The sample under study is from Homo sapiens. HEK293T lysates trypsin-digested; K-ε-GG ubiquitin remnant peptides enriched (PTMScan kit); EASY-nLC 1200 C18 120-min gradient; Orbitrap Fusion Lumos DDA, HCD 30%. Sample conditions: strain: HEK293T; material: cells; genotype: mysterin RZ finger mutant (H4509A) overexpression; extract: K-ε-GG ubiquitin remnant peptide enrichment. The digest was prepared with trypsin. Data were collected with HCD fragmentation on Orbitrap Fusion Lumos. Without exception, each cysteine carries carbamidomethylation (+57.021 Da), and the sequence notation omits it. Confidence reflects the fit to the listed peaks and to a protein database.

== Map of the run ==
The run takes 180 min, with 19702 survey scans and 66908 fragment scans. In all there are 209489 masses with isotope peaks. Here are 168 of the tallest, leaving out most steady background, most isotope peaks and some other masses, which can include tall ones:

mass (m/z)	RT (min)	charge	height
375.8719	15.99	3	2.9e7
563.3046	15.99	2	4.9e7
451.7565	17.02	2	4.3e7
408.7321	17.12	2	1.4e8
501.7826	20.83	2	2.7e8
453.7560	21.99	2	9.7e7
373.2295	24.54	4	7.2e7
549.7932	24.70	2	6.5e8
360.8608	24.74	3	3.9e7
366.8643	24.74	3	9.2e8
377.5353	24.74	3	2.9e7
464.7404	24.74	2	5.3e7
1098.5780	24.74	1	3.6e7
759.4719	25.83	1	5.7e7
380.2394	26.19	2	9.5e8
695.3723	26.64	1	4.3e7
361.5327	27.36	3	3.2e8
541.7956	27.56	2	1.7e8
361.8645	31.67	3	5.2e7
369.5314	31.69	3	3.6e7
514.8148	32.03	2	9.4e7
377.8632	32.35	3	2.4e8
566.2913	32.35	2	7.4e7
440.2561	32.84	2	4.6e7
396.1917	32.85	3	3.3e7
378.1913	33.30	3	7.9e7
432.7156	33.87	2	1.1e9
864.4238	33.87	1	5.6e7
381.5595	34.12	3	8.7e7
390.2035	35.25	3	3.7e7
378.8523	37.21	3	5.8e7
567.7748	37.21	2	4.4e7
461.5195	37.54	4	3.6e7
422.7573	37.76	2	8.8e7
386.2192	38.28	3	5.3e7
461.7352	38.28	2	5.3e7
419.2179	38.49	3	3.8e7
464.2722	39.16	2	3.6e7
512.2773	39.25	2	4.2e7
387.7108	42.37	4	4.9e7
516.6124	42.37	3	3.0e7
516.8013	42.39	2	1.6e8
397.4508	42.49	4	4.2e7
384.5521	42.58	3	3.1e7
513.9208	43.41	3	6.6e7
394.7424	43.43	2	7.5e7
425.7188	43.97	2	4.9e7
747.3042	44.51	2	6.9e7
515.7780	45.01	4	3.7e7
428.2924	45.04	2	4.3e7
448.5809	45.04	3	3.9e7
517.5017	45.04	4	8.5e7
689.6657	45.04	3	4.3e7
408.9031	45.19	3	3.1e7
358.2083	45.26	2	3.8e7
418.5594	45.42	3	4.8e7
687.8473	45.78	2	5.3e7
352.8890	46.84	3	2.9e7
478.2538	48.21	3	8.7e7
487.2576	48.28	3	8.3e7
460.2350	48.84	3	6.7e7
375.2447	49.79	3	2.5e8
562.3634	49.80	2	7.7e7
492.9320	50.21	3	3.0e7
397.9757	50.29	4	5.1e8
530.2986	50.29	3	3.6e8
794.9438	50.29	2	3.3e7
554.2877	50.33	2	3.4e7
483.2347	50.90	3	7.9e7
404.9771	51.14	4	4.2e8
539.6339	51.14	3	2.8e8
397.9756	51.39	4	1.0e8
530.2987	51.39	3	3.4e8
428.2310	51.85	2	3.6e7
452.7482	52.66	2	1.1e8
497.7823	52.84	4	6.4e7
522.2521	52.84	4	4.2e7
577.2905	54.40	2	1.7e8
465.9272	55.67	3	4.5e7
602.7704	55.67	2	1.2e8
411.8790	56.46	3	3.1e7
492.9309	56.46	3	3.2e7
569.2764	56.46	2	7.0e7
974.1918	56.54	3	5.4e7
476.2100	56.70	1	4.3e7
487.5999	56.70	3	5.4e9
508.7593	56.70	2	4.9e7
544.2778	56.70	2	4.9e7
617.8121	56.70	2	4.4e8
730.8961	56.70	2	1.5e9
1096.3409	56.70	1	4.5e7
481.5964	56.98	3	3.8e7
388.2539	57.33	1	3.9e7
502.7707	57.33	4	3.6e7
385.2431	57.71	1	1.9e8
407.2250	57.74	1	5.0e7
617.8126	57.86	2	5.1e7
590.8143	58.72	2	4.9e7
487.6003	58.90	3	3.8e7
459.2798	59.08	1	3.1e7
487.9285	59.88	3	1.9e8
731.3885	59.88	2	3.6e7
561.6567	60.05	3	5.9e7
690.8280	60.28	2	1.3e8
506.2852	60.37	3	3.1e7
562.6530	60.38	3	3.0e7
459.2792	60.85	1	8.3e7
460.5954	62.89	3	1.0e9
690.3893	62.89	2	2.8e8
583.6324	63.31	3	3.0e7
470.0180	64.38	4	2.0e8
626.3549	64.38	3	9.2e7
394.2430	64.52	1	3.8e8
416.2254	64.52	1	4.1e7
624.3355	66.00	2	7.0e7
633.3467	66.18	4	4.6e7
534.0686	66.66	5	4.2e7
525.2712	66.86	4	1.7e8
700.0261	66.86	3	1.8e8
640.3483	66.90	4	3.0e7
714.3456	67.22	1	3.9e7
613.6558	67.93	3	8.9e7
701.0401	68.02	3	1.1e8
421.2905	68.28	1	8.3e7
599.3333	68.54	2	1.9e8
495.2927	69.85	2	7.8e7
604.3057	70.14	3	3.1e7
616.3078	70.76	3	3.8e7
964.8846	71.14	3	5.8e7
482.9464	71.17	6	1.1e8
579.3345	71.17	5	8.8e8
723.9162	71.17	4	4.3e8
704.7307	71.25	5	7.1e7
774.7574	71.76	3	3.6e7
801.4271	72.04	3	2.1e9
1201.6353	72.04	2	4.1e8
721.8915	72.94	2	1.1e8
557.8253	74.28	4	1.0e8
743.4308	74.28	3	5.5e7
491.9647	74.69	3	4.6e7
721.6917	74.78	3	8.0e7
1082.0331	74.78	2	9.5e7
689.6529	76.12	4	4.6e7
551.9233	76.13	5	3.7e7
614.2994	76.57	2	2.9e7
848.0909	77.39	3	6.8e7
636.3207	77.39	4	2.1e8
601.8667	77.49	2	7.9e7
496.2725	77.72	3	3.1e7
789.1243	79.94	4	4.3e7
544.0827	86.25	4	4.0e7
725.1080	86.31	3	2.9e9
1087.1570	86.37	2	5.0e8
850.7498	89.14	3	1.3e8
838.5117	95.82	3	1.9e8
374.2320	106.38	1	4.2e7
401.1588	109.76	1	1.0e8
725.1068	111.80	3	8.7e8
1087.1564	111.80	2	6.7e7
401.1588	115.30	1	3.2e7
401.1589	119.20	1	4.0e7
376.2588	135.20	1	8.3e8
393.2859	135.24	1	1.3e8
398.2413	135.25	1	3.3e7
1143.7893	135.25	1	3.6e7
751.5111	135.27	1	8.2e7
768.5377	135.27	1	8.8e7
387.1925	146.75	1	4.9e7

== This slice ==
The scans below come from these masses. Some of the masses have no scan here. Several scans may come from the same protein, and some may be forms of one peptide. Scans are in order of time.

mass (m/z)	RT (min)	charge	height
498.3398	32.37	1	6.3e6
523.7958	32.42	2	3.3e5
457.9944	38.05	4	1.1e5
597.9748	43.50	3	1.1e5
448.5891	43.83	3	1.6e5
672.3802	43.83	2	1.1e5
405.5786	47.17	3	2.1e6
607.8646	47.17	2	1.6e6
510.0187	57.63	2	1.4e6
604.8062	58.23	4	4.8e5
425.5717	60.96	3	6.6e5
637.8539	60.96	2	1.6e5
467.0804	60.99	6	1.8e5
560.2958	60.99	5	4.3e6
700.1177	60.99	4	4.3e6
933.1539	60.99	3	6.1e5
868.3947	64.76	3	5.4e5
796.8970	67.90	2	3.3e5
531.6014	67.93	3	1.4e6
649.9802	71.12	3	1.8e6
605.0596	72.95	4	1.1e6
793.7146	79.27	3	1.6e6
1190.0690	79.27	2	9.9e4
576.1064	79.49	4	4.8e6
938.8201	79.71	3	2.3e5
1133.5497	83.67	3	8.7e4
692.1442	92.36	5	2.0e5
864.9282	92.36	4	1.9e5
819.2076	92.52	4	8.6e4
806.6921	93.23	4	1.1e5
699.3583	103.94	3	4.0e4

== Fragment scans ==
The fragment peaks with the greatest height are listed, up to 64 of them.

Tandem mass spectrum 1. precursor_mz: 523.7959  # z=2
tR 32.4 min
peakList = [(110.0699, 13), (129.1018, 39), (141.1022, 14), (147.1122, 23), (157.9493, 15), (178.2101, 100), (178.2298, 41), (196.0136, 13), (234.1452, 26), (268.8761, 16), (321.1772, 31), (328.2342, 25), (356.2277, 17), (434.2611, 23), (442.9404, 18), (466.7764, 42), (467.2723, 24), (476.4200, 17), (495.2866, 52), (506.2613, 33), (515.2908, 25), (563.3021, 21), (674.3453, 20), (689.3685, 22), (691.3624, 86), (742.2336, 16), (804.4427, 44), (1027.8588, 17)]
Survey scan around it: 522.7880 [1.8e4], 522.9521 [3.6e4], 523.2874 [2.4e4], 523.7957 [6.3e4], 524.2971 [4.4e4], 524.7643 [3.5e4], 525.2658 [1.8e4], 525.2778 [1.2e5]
Ion assignments: 129.1018 (y1-H2O), 147.1122 (y1), 234.1452 (y2), 321.1772 (y3), 328.2342 (a2), 356.2277 (b2), 434.2611 (y4), 515.2908 (precursor-NH3^2), 563.3021 (y5), 674.3453 (y6-NH3), 691.3624 (y6), 804.4427 (y7)
First choice: K(+114.04)LQELSSK
Chance of being right: 0.99

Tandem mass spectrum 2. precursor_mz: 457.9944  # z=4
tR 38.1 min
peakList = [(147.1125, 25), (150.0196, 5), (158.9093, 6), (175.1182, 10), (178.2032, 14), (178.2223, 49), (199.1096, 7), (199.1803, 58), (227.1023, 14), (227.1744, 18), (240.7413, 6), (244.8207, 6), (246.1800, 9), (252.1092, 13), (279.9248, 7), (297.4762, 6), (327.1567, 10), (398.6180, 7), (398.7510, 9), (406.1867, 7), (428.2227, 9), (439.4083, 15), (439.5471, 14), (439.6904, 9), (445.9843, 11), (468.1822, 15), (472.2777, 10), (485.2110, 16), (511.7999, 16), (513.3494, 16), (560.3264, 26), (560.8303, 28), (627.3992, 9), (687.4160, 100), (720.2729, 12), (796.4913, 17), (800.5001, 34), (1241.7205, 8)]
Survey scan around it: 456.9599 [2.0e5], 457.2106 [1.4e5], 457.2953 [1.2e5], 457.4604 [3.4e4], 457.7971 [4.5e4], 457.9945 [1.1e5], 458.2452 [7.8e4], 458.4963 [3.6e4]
Ion assignments: 147.1125 (y1), 246.1800 (y2), 252.1092 (b2), 398.7510 (y7^2), 468.1822 (b4), 472.2777 (y4), 511.7999 (y9^2), 560.3264 (y10^2), 560.8303 (y10^2 isotope), 796.4913 (y7)
First choice: HNSEK(+114.04)PPEPVKPEVK
Chance of being right: 0.99

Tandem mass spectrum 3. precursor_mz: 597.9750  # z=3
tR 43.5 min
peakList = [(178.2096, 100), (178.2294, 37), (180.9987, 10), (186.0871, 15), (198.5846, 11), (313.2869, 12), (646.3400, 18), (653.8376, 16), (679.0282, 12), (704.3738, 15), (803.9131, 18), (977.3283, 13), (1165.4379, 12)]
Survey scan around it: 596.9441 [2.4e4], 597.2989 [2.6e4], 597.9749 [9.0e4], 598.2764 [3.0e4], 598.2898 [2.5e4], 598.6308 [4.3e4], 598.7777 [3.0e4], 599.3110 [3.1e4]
Ion assignments: 186.0871 (b2), 653.8376 (y11^2), 704.3738 (y12^2), 803.9131 (y14^2)
First choice: GQAQTPDGHADK(+114.04)ALLR
Chance of being right: 0.60

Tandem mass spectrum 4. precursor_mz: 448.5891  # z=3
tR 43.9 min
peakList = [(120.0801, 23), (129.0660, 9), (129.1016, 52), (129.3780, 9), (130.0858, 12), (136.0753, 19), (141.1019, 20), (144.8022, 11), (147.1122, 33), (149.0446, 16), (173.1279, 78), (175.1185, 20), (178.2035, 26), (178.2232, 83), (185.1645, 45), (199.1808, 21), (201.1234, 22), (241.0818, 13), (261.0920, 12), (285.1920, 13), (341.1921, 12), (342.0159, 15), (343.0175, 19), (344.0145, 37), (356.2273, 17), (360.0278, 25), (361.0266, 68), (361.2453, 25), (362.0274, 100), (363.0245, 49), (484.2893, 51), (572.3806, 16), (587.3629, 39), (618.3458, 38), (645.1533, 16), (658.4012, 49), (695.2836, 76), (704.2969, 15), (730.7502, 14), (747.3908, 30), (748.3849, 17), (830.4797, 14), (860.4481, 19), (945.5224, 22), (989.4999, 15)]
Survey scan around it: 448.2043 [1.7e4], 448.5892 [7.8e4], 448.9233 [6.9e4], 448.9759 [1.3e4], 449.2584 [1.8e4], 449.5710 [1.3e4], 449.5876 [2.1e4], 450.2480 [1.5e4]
Ion assignments: 129.1016 (y1-H2O), 130.0858 (y1-NH3), 147.1122 (y1), 356.2273 (b2), 361.2453 (y3), 484.2893 (b3), 618.3458 (y5), 747.3908 (y6)
First choice: LK(+114.04)QIEEQTIK
Chance of being right: 0.90

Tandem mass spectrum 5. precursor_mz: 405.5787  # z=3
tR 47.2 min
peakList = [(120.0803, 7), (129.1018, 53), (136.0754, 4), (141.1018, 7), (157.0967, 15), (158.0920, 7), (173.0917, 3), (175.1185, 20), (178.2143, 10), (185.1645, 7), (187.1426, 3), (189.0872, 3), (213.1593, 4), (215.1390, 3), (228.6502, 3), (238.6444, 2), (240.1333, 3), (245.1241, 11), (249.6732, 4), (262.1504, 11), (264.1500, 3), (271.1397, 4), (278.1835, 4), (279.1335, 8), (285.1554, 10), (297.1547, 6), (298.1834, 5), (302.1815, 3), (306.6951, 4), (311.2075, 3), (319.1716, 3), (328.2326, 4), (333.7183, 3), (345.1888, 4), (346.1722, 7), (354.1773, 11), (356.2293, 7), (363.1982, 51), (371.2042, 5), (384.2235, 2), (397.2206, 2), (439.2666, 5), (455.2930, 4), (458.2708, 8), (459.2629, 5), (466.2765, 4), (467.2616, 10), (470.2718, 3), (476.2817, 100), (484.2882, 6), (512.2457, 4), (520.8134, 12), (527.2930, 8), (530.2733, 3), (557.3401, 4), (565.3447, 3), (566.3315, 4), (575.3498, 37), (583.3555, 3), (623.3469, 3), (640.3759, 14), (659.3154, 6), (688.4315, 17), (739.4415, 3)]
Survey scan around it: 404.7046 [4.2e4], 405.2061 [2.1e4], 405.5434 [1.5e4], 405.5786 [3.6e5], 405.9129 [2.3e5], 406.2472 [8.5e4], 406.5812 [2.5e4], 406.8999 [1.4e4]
Ion assignments: 129.1018 (a2), 157.0967 (b2), 158.0920 (y1-NH3), 175.1185 (y1), 185.1645 (internal-LV-CO), 187.1426 (internal-LT-CO), 189.0872 (internal-TS), 213.1593 (internal-LV), 215.1390 (internal-LT), 238.6444 (y4^2), 245.1241 (y2-NH3), 262.1504 (y2), 264.1500 (b4^2), 285.1554 (b3), 328.2326 (internal-K(+114.04)L-CO), 345.1888 (y3-H2O), 346.1722 (y3-NH3), 356.2293 (internal-K(+114.04)L), 363.1982 (y3), 371.2042 (internal-QK(+114.04)), 455.2930 (internal-K(+114.04)LV), 458.2708 (y4-H2O), 470.2718 (internal-VQK(+114.04)), 476.2817 (y4), 484.2882 (internal-QK(+114.04)L), 527.2930 (b4), 557.3401 (y5-H2O), 575.3498 (y5), 583.3555 (internal-VQK(+114.04)L), 623.3469 (b5-NH3), 640.3759 (b5), 688.4315 (y6), 739.4415 (b6)
First choice: GVQK(+114.04)LVLTSR
Chance of being right: 0.99

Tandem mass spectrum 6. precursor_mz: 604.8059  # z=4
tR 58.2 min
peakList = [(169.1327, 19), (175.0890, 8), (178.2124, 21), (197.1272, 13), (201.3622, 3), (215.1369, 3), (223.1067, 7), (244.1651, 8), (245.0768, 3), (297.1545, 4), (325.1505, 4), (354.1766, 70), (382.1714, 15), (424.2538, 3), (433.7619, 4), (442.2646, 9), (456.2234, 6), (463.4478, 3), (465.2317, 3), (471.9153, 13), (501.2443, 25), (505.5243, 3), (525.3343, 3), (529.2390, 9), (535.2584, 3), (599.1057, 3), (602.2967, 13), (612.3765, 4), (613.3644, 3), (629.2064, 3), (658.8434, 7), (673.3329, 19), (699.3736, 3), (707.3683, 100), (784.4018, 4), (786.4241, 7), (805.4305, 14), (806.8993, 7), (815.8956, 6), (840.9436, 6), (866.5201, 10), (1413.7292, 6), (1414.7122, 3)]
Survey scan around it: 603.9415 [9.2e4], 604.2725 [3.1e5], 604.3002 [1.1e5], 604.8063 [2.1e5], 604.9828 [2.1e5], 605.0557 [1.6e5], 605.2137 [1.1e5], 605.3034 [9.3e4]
Ion assignments: 244.1651 (y2), 424.2538 (y4-H2O), 442.2646 (y4), 602.2967 (y5), 612.3765 (b5), 673.3329 (y6), 786.4241 (b7), 806.8993 (b14-H2O^2), 815.8956 (b14^2), 1414.7122 (b12)
First choice: KLQELSSK(+114.04)ADEASELACPTPK
Chance of being right: 0.50
Alternatives: K(+114.04)LQELSSKADEASELACPTPK (0.40)

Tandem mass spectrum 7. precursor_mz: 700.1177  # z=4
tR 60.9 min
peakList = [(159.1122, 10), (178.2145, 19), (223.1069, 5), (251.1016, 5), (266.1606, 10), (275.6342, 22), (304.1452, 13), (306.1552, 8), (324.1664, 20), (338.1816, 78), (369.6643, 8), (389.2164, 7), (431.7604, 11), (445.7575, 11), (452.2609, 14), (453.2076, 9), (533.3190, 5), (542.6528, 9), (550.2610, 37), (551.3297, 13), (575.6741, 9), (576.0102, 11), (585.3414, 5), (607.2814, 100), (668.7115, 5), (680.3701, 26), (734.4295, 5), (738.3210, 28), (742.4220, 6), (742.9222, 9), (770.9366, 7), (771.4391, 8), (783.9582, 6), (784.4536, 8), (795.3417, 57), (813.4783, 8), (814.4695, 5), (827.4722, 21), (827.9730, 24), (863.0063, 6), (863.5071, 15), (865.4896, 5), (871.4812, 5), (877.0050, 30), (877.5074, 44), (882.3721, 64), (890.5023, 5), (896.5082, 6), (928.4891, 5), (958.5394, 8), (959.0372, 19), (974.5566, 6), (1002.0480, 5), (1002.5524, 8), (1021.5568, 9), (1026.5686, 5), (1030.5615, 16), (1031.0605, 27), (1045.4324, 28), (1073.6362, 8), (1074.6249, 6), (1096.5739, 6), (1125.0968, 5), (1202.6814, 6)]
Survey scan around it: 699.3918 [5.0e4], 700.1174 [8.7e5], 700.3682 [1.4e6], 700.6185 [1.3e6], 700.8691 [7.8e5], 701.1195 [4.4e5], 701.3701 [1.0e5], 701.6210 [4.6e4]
Ion assignments: 159.1122 (a2), 223.1069 (internal-YS-CO), 251.1016 (internal-YS), 266.1606 (internal-HK), 275.6342 (y4^2), 304.1452 (y5^2), 306.1552 (b3-H2O), 324.1664 (b3), 338.1816 (y2), 369.6643 (y6^2), 389.2164 (b7^2), 445.7575 (b8^2), 452.2609 (b4), 453.2076 (y3), 533.3190 (b5-H2O), 550.2610 (y4), 551.3297 (b5), 607.2814 (y5), 680.3701 (b6), 738.3210 (y6), 742.4220 (b12^2), 742.9222 (b12^2 isotope), 770.9366 (b13^2), 771.4391 (b13^2 isotope), 795.3417 (y7), 827.4722 (b14^2), 827.9730 (b14^2 isotope), 877.0050 (b15^2), 877.5074 (b15^2 isotope), 882.3721 (y8), 890.5023 (b8), 958.5394 (b16^2), 1002.0480 (b17^2), 1002.5524 (b17^2 isotope), 1021.5568 (b18-H2O^2), 1030.5615 (b18^2), 1031.0605 (b18^2 isotope), 1045.4324 (y9)
First choice: SVHKVEPITK(+114.04)HIGLVYSGMGPDYR
Chance of being right: 0.99

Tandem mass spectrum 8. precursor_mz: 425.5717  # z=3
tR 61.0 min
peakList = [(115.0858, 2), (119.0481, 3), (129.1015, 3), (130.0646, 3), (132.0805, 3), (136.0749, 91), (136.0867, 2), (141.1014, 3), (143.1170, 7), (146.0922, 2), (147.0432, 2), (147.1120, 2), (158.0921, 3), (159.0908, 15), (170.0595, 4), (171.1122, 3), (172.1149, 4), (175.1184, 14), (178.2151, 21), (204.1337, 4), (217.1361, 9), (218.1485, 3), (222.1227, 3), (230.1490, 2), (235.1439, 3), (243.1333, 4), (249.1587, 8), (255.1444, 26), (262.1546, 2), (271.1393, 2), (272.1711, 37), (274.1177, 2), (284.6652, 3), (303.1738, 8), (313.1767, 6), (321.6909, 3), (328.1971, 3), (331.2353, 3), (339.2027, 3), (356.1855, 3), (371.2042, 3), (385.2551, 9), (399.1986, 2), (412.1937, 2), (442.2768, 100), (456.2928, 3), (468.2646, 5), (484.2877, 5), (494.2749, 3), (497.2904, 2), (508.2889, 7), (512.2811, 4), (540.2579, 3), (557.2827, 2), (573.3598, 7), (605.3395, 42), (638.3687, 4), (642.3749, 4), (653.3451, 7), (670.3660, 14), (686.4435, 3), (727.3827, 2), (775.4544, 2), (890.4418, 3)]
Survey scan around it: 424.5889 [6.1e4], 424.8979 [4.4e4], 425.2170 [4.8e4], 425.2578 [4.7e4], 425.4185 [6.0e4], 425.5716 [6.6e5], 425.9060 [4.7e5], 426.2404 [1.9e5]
Ion assignments: 136.0749 (imm(Y)), 143.1170 (internal-GL-CO), 158.0921 (y1-NH3), 159.0908 (imm(W)), 171.1122 (internal-GL), 175.1184 (y1), 255.1444 (y2-NH3), 272.1711 (y2), 303.1738 (y5^2), 371.2042 (internal-K(+114.04)AG), 385.2551 (y3), 412.1937 (b2-NH3), 442.2768 (y4), 484.2877 (internal-K(+114.04)AGL), 540.2579 (b4-NH3), 557.2827 (b4), 605.3395 (y5), 642.3749 (a5), 653.3451 (b5-NH3), 670.3660 (b5)
First choice: WK(+114.04)AGLYGLPR
Chance of being right: 0.99

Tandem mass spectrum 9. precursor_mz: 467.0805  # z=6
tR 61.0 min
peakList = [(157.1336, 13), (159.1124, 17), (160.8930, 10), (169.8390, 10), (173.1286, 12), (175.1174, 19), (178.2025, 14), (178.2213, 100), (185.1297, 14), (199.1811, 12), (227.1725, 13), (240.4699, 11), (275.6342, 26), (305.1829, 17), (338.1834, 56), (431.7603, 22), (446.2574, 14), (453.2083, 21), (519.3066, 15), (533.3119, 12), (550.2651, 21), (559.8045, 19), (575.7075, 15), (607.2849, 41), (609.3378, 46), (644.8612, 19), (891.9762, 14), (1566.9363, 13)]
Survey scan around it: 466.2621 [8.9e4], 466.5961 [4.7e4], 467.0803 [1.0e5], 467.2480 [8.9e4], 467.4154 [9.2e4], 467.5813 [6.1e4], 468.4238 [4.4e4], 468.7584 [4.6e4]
Ion assignments: 159.1124 (a2), 175.1174 (y1), 275.6342 (y4^2), 338.1834 (y2), 453.2083 (y3), 533.3119 (b5-H2O), 550.2651 (y4), 607.2849 (y5)
First choice: SVHKVEPITK(+114.04)HIGLVYSGMGPDYR
Chance of being right: 0.45
Alternatives: SVHK(+114.04)VEPITKHIGLVYSGMGPDYR (0.10)

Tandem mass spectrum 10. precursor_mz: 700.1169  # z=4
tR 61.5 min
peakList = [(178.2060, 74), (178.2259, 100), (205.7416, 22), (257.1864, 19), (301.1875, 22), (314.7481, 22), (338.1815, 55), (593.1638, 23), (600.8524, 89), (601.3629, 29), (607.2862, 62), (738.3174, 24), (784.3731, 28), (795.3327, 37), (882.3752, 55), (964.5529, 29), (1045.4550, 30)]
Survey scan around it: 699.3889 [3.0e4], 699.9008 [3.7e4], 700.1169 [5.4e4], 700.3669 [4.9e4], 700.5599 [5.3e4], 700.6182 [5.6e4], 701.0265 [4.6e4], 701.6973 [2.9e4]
Same precursor as scan 7. Shared peaks include scan 7's y2, y5, y6, y7, y8 and y9.
Ion assignments: 338.1815 (y2), 607.2862 (y5), 738.3174 (y6), 795.3327 (y7), 882.3752 (y8), 1045.4550 (y9)
First choice: SVHKVEPITK(+114.04)HIGLVYSGMGPDYR
Chance of being right: 0.60
Alternatives: SVHK(+114.04)VEPITKHIGLVYSGMGPDYR (0.30)

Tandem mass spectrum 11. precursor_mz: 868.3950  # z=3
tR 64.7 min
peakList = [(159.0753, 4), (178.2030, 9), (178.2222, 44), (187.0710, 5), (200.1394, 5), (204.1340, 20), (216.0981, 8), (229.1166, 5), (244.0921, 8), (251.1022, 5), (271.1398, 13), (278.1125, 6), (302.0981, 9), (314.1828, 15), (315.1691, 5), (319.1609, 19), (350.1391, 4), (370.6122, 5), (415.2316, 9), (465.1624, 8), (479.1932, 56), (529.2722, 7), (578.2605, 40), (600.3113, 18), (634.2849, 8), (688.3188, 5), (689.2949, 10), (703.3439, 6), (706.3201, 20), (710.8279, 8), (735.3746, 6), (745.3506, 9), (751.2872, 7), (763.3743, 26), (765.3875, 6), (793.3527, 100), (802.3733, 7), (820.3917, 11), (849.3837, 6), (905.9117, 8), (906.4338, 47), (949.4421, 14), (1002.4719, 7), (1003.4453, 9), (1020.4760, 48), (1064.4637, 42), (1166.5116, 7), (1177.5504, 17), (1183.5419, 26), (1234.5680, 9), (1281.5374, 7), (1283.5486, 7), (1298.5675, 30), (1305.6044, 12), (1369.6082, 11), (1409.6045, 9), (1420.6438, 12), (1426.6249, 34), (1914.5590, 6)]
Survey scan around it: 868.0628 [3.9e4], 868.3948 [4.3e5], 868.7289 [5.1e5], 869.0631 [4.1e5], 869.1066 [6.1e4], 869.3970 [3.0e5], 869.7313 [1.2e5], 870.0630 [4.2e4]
Ion assignments: 159.0753 (internal-TG), 187.0710 (internal-GE), 204.1340 (y2), 216.0981 (internal-SQ), 229.1166 (internal-DL), 244.0921 (internal-GAD), 278.1125 (internal-YN), 302.0981 (internal-GED), 314.1828 (b2), 315.1691 (internal-NLS), 319.1609 (y3), 415.2316 (b3), 465.1624 (internal-YGED), 479.1932 (y4), 529.2722 (b5), 578.2605 (y5), 600.3113 (b6), 689.2949 (y6-NH3), 706.3201 (y6), 710.8279 (b14^2), 735.3746 (a7), 763.3743 (b7), 793.3527 (y7), 820.3917 (b8), 849.3837 (b16^2), 905.9117 (b17^2), 906.4338 (y8), 949.4421 (b9), 1002.4719 (y9-H2O), 1003.4453 (y9-NH3), 1020.4760 (y9), 1064.4637 (b10), 1166.5116 (y10-NH3), 1177.5504 (b11), 1183.5419 (y10), 1234.5680 (b12), 1281.5374 (y11-NH3), 1298.5675 (y11), 1305.6044 (b13), 1369.6082 (y12), 1409.6045 (y13-NH3), 1420.6438 (b14), 1426.6249 (y13)
First choice: AK(+114.04)TGGAYGEDLGADYNLSQVCDGK
Chance of being right: 0.99

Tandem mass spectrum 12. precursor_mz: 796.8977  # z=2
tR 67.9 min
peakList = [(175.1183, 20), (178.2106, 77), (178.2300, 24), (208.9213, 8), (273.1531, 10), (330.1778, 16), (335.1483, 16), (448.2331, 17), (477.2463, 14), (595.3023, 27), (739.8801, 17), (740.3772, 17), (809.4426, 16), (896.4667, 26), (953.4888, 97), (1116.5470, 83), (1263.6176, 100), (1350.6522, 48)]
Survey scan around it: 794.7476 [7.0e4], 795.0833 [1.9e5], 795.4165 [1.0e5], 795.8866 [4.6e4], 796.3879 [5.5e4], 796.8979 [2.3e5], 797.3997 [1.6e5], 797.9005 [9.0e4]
Ion assignments: 175.1183 (y1), 330.1778 (b2), 335.1483 (y2), 448.2331 (y3), 477.2463 (b3), 595.3023 (y4), 809.4426 (y6), 896.4667 (y7), 953.4888 (y8), 1116.5470 (y9), 1263.6176 (y10), 1350.6522 (y11)
First choice: K(+114.04)SFYGSTLFLCR
Chance of being right: 0.99

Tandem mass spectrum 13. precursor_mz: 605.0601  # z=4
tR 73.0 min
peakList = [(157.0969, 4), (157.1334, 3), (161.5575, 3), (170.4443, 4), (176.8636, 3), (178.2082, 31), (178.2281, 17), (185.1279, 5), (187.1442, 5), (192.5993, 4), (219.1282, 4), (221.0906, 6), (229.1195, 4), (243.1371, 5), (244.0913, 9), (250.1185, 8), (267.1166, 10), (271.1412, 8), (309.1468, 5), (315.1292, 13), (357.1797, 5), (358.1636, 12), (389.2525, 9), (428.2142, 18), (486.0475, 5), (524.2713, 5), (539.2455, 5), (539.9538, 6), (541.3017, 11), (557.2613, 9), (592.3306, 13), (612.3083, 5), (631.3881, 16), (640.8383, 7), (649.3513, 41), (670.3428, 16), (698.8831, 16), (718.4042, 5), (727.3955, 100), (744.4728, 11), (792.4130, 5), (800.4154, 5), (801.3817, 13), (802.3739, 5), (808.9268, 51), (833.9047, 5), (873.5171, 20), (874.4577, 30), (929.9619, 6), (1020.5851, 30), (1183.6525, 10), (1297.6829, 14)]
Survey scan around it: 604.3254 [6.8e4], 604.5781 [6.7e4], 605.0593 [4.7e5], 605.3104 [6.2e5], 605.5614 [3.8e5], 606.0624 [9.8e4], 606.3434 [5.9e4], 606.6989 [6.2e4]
Ion assignments: 157.0969 (internal-GV), 157.1334 (a2), 185.1279 (b2), 221.0906 (internal-YG), 229.1195 (internal-DL), 244.0913 (internal-QD), 271.1412 (internal-GVN), 315.1292 (internal-AQD), 357.1797 (internal-QDL), 358.1636 (internal-DLE), 389.2525 (y2), 428.2142 (b4), 524.2713 (b5-NH3), 541.3017 (b5), 592.3306 (y8^2), 631.3881 (y4), 640.8383 (y9-NH3^2), 649.3513 (y9^2), 670.3428 (b6), 698.8831 (y10^2), 727.3955 (y11^2), 744.4728 (y5), 800.4154 (y12-NH3^2), 801.3817 (b7), 808.9268 (y12^2), 873.5171 (y6), 874.4577 (y13^2), 929.9619 (y14-H2O^2), 1020.5851 (y7), 1183.6525 (y8), 1297.6829 (y9)
First choice: IAQDLEMYGVNYFEIKNK(+114.04)K
Chance of being right: 0.60
Alternatives: IAQDLEMYGVNYFEIK(+114.04)NKK (0.35)

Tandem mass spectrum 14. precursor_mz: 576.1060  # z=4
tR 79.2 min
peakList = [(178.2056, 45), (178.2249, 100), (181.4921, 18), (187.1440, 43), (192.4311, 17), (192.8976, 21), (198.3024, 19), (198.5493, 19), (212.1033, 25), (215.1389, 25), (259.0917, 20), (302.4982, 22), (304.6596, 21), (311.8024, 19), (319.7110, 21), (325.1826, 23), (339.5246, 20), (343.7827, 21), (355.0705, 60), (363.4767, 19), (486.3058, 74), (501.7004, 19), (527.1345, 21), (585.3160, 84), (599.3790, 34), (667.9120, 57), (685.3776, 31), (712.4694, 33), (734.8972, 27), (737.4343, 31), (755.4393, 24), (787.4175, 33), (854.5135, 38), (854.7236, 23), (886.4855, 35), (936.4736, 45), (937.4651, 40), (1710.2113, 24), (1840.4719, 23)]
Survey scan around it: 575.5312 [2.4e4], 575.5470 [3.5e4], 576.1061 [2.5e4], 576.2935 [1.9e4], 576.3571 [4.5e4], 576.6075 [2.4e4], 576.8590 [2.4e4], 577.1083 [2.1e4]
Ion assignments: no assignments
First choice: none found

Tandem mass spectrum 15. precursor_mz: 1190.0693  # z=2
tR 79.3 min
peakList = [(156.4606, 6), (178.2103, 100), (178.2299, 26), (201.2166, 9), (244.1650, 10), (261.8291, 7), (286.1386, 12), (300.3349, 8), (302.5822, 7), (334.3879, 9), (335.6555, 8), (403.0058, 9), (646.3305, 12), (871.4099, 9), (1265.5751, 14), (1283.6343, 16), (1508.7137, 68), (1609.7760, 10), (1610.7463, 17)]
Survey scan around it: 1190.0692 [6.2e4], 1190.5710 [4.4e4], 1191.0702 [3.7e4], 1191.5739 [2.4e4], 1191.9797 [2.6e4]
Ion assignments: 244.1650 (y2), 286.1386 (b3), 646.3305 (y4), 871.4099 (b8), 1508.7137 (y11), 1609.7760 (y12)
First choice: DGLLENQTPEFFQDVCK(+114.04)PK
Chance of being right: 0.90

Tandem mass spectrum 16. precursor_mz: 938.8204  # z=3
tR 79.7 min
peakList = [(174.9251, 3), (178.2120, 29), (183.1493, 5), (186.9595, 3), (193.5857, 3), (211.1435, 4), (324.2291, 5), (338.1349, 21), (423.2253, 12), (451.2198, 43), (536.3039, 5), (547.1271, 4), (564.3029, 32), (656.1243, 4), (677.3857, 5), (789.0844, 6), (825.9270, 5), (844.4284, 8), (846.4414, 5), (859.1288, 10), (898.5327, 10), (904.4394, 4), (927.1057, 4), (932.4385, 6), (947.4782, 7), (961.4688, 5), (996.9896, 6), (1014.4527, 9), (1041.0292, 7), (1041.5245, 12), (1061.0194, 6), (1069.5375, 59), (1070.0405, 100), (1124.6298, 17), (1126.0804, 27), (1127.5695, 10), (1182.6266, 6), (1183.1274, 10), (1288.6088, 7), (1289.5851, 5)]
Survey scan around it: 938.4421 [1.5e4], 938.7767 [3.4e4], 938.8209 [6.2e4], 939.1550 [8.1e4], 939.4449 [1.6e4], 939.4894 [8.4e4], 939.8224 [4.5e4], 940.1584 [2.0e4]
Ion assignments: 183.1493 (internal-PL-CO), 211.1435 (internal-PL), 324.2291 (internal-PLL), 338.1349 (b3), 423.2253 (a4), 451.2198 (b4), 564.3029 (b5), 677.3857 (b6), 825.9270 (y17^2), 898.5327 (y10), 1041.0292 (y20^2), 1041.5245 (y20^2 isotope), 1061.0194 (y21-NH3^2), 1069.5375 (y21^2), 1070.0405 (y21^2 isotope), 1124.6298 (y12), 1126.0804 (y22^2), 1182.6266 (y23^2), 1183.1274 (y23^2 isotope)
First choice: (-17.03)-QEPLLIGSTK(+114.04)SNMGHPEPASGLAALAK
Chance of being right: 0.90

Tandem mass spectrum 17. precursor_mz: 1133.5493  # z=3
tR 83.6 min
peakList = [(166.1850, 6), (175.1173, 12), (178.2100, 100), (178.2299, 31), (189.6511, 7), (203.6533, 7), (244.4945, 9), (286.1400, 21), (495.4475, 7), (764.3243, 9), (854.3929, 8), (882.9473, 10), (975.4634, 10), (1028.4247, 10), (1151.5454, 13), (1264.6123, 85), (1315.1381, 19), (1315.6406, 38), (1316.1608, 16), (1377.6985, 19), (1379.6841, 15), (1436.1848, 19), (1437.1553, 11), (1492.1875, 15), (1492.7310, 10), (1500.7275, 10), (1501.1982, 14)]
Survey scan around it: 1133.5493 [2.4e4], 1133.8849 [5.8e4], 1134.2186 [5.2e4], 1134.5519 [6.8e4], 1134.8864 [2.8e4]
Ion assignments: 175.1173 (y1), 286.1400 (b3), 764.3243 (internal-PEFFQD), 854.3929 (b8-NH3), 882.9473 (y14^2), 1151.5454 (y18^2), 1264.6123 (y20^2), 1315.1381 (y21^2), 1315.6406 (y21^2 isotope), 1377.6985 (y11), 1436.1848 (y23^2), 1492.1875 (y24-NH3^2), 1500.7275 (y24^2)
First choice: DGLLENQTPEFFQDVCKPK(+114.04)YSGTLNLDR
Chance of being right: 0.75
Alternatives: DGLLENQTPEFFQDVCK(+114.04)PKYSGTLNLDR (0.15)

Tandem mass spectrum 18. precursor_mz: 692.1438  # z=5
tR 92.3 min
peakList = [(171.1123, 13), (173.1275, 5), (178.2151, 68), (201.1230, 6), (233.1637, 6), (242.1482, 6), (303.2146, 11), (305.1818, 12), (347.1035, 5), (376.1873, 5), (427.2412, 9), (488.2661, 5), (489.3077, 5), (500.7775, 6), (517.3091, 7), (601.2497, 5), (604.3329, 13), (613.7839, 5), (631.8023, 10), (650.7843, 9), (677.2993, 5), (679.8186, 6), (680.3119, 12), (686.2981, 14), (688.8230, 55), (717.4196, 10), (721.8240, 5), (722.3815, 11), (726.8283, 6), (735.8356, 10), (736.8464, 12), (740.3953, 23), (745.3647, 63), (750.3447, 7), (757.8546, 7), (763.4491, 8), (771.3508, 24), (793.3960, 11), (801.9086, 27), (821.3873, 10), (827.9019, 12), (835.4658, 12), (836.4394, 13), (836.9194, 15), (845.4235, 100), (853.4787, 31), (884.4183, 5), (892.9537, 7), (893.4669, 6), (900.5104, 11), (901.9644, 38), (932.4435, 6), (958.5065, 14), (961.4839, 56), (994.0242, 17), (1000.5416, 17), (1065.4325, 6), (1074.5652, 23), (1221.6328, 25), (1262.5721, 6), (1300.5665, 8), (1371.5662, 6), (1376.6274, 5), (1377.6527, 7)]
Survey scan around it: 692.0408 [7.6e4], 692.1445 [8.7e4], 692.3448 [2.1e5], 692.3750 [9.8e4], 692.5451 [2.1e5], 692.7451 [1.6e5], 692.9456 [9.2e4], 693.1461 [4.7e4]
Ion assignments: 171.1123 (b2), 173.1275 (internal-LS-CO), 201.1230 (internal-LS), 242.1482 (b3), 303.2146 (y2), 347.1035 (internal-CDA), 517.3091 (y4), 631.8023 (y10^2), 650.7843 (b12^2), 677.2993 (b13-H2O^2), 679.8186 (y11-H2O^2), 680.3119 (y11-NH3^2), 686.2981 (b13^2), 688.8230 (y11^2), 726.8283 (b14-H2O^2), 735.8356 (b14^2), 736.8464 (y12-NH3^2), 745.3647 (y12^2), 763.4491 (y6), 771.3508 (b15^2), 793.3960 (y13-NH3^2), 801.9086 (y13^2), 827.9019 (b16^2), 836.9194 (y14-NH3^2), 845.4235 (y14^2), 892.9537 (y15-H2O^2), 893.4669 (y15-NH3^2), 900.5104 (y7), 901.9644 (y15^2), 958.5065 (y16^2), 994.0242 (y17^2), 1300.5665 (b12), 1371.5662 (b13), 1376.6274 (y11)
First choice: GLADKQGPEECDAVALLSLINSCDHFVVDRK
Chance of being right: 0.99

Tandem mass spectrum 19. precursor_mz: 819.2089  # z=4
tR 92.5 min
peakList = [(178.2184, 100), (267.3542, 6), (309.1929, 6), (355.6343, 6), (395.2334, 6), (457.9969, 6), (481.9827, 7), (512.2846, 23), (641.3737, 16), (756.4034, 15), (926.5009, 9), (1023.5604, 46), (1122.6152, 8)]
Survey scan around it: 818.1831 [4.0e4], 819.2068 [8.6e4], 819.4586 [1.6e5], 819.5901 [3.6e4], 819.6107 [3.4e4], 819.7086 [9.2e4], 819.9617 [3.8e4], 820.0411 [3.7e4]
Ion assignments: 512.2846 (y10^2), 641.3737 (y6), 756.4034 (y7), 926.5009 (y9), 1023.5604 (y10), 1122.6152 (y11)
First choice: GLVQALQTK(+114.04)VTQQGLK(+114.04)MVVPGLDGAQIPR
Chance of being right: 0.25

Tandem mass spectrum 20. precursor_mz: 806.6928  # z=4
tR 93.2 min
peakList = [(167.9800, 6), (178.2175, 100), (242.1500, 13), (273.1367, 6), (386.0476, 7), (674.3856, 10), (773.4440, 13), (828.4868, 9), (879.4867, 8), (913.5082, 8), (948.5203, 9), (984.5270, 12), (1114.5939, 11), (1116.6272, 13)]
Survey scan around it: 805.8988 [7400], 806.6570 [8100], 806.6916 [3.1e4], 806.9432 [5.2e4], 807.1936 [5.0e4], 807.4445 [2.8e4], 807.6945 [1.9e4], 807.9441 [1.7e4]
Ion assignments: 674.3856 (y6), 773.4440 (y7), 828.4868 (y14^2), 913.5082 (y16^2), 1114.5939 (y18^2), 1116.6272 (y9)
First choice: AALQEELQLCK(+114.04)GLVQALQTK(+114.04)VTQQGLK
Chance of being right: 0.30

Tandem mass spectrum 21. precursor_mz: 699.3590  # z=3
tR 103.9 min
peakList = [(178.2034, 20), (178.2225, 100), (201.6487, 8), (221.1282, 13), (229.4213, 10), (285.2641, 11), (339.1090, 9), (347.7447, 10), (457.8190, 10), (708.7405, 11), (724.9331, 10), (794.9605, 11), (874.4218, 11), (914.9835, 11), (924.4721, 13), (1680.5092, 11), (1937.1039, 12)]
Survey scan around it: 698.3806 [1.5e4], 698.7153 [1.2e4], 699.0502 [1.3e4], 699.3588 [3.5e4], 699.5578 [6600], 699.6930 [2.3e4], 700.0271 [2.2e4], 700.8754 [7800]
Ion assignments: no assignments
First choice: no reliable match

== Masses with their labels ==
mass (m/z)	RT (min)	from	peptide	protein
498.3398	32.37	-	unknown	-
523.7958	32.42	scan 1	K(+114.04)LQELSSK	FASN
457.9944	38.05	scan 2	HNSEK(+114.04)PPEPVKPEVK	CHORDC1
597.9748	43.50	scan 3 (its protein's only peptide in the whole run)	GQAQTPDGHADK(+114.04)ALLR (uncertain)	NARF, if the peptide is right (rests on one peptide)
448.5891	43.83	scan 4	LK(+114.04)QIEEQTIK	RDX
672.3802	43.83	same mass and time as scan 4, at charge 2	LK(+114.04)QIEEQTIK	RDX
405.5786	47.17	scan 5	GVQK(+114.04)LVLTSR	FASN
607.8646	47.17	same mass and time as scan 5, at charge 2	GVQK(+114.04)LVLTSR	FASN
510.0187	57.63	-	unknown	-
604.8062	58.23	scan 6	KLQELSSK(+114.04)ADEASELACPTPK (site uncertain)	FASN
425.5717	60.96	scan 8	WK(+114.04)AGLYGLPR	FASN
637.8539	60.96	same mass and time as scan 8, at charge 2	WK(+114.04)AGLYGLPR	FASN
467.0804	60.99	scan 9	SVHKVEPITK(+114.04)HIGLVYSGMGPDYR (only a guess)	PSMA2, if the peptide is right
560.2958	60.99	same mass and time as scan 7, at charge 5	SVHKVEPITK(+114.04)HIGLVYSGMGPDYR	PSMA2
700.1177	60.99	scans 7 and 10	SVHKVEPITK(+114.04)HIGLVYSGMGPDYR	PSMA2
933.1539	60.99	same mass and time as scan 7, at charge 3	SVHKVEPITK(+114.04)HIGLVYSGMGPDYR	PSMA2
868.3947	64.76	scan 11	AK(+114.04)TGGAYGEDLGADYNLSQVCDGK	FASN
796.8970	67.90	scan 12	K(+114.04)SFYGSTLFLCR	FASN
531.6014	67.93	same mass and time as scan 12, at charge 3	K(+114.04)SFYGSTLFLCR	FASN
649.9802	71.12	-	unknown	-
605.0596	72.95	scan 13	IAQDLEMYGVNYFEIKNK(+114.04)K (site uncertain)	RDX
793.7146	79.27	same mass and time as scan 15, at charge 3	DGLLENQTPEFFQDVCK(+114.04)PK	FASN
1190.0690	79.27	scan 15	DGLLENQTPEFFQDVCK(+114.04)PK	FASN
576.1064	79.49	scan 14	unknown	-
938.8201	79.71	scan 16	(-17.03)-QEPLLIGSTK(+114.04)SNMGHPEPASGLAALAK	FASN
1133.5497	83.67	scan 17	DGLLENQTPEFFQDVCKPK(+114.04)YSGTLNLDR (site uncertain)	FASN
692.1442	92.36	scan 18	GLADKQGPEECDAVALLSLINSCDHFVVDRK	CXorf38
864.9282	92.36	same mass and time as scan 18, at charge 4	GLADKQGPEECDAVALLSLINSCDHFVVDRK	CXorf38
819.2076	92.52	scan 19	GLVQALQTK(+114.04)VTQQGLK(+114.04)MVVPGLDGAQIPR (only a guess)	FASN, if the peptide is right
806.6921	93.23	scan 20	AALQEELQLCK(+114.04)GLVQALQTK(+114.04)VTQQGLK (only a guess)	FASN, if the peptide is right
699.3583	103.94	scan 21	unknown	-

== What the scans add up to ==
- Scans 1, 5, 6, 8, 11, 12, 15, 16 and 17: 9 peptides of Fatty acid synthase (FASN, P49327). These scans cover residues 40-49, 317-343, 1393-1404, 1908-1917, 1977-2004, 2186-2206 and 2448-2471 of its 2511 residues. Scans 19 and 20 may belong here too.
- Scans 4 and 13: 2 peptides of Radixin (RDX, P35241). These scans cover residues 194-212 and 351-360 of its 583 residues.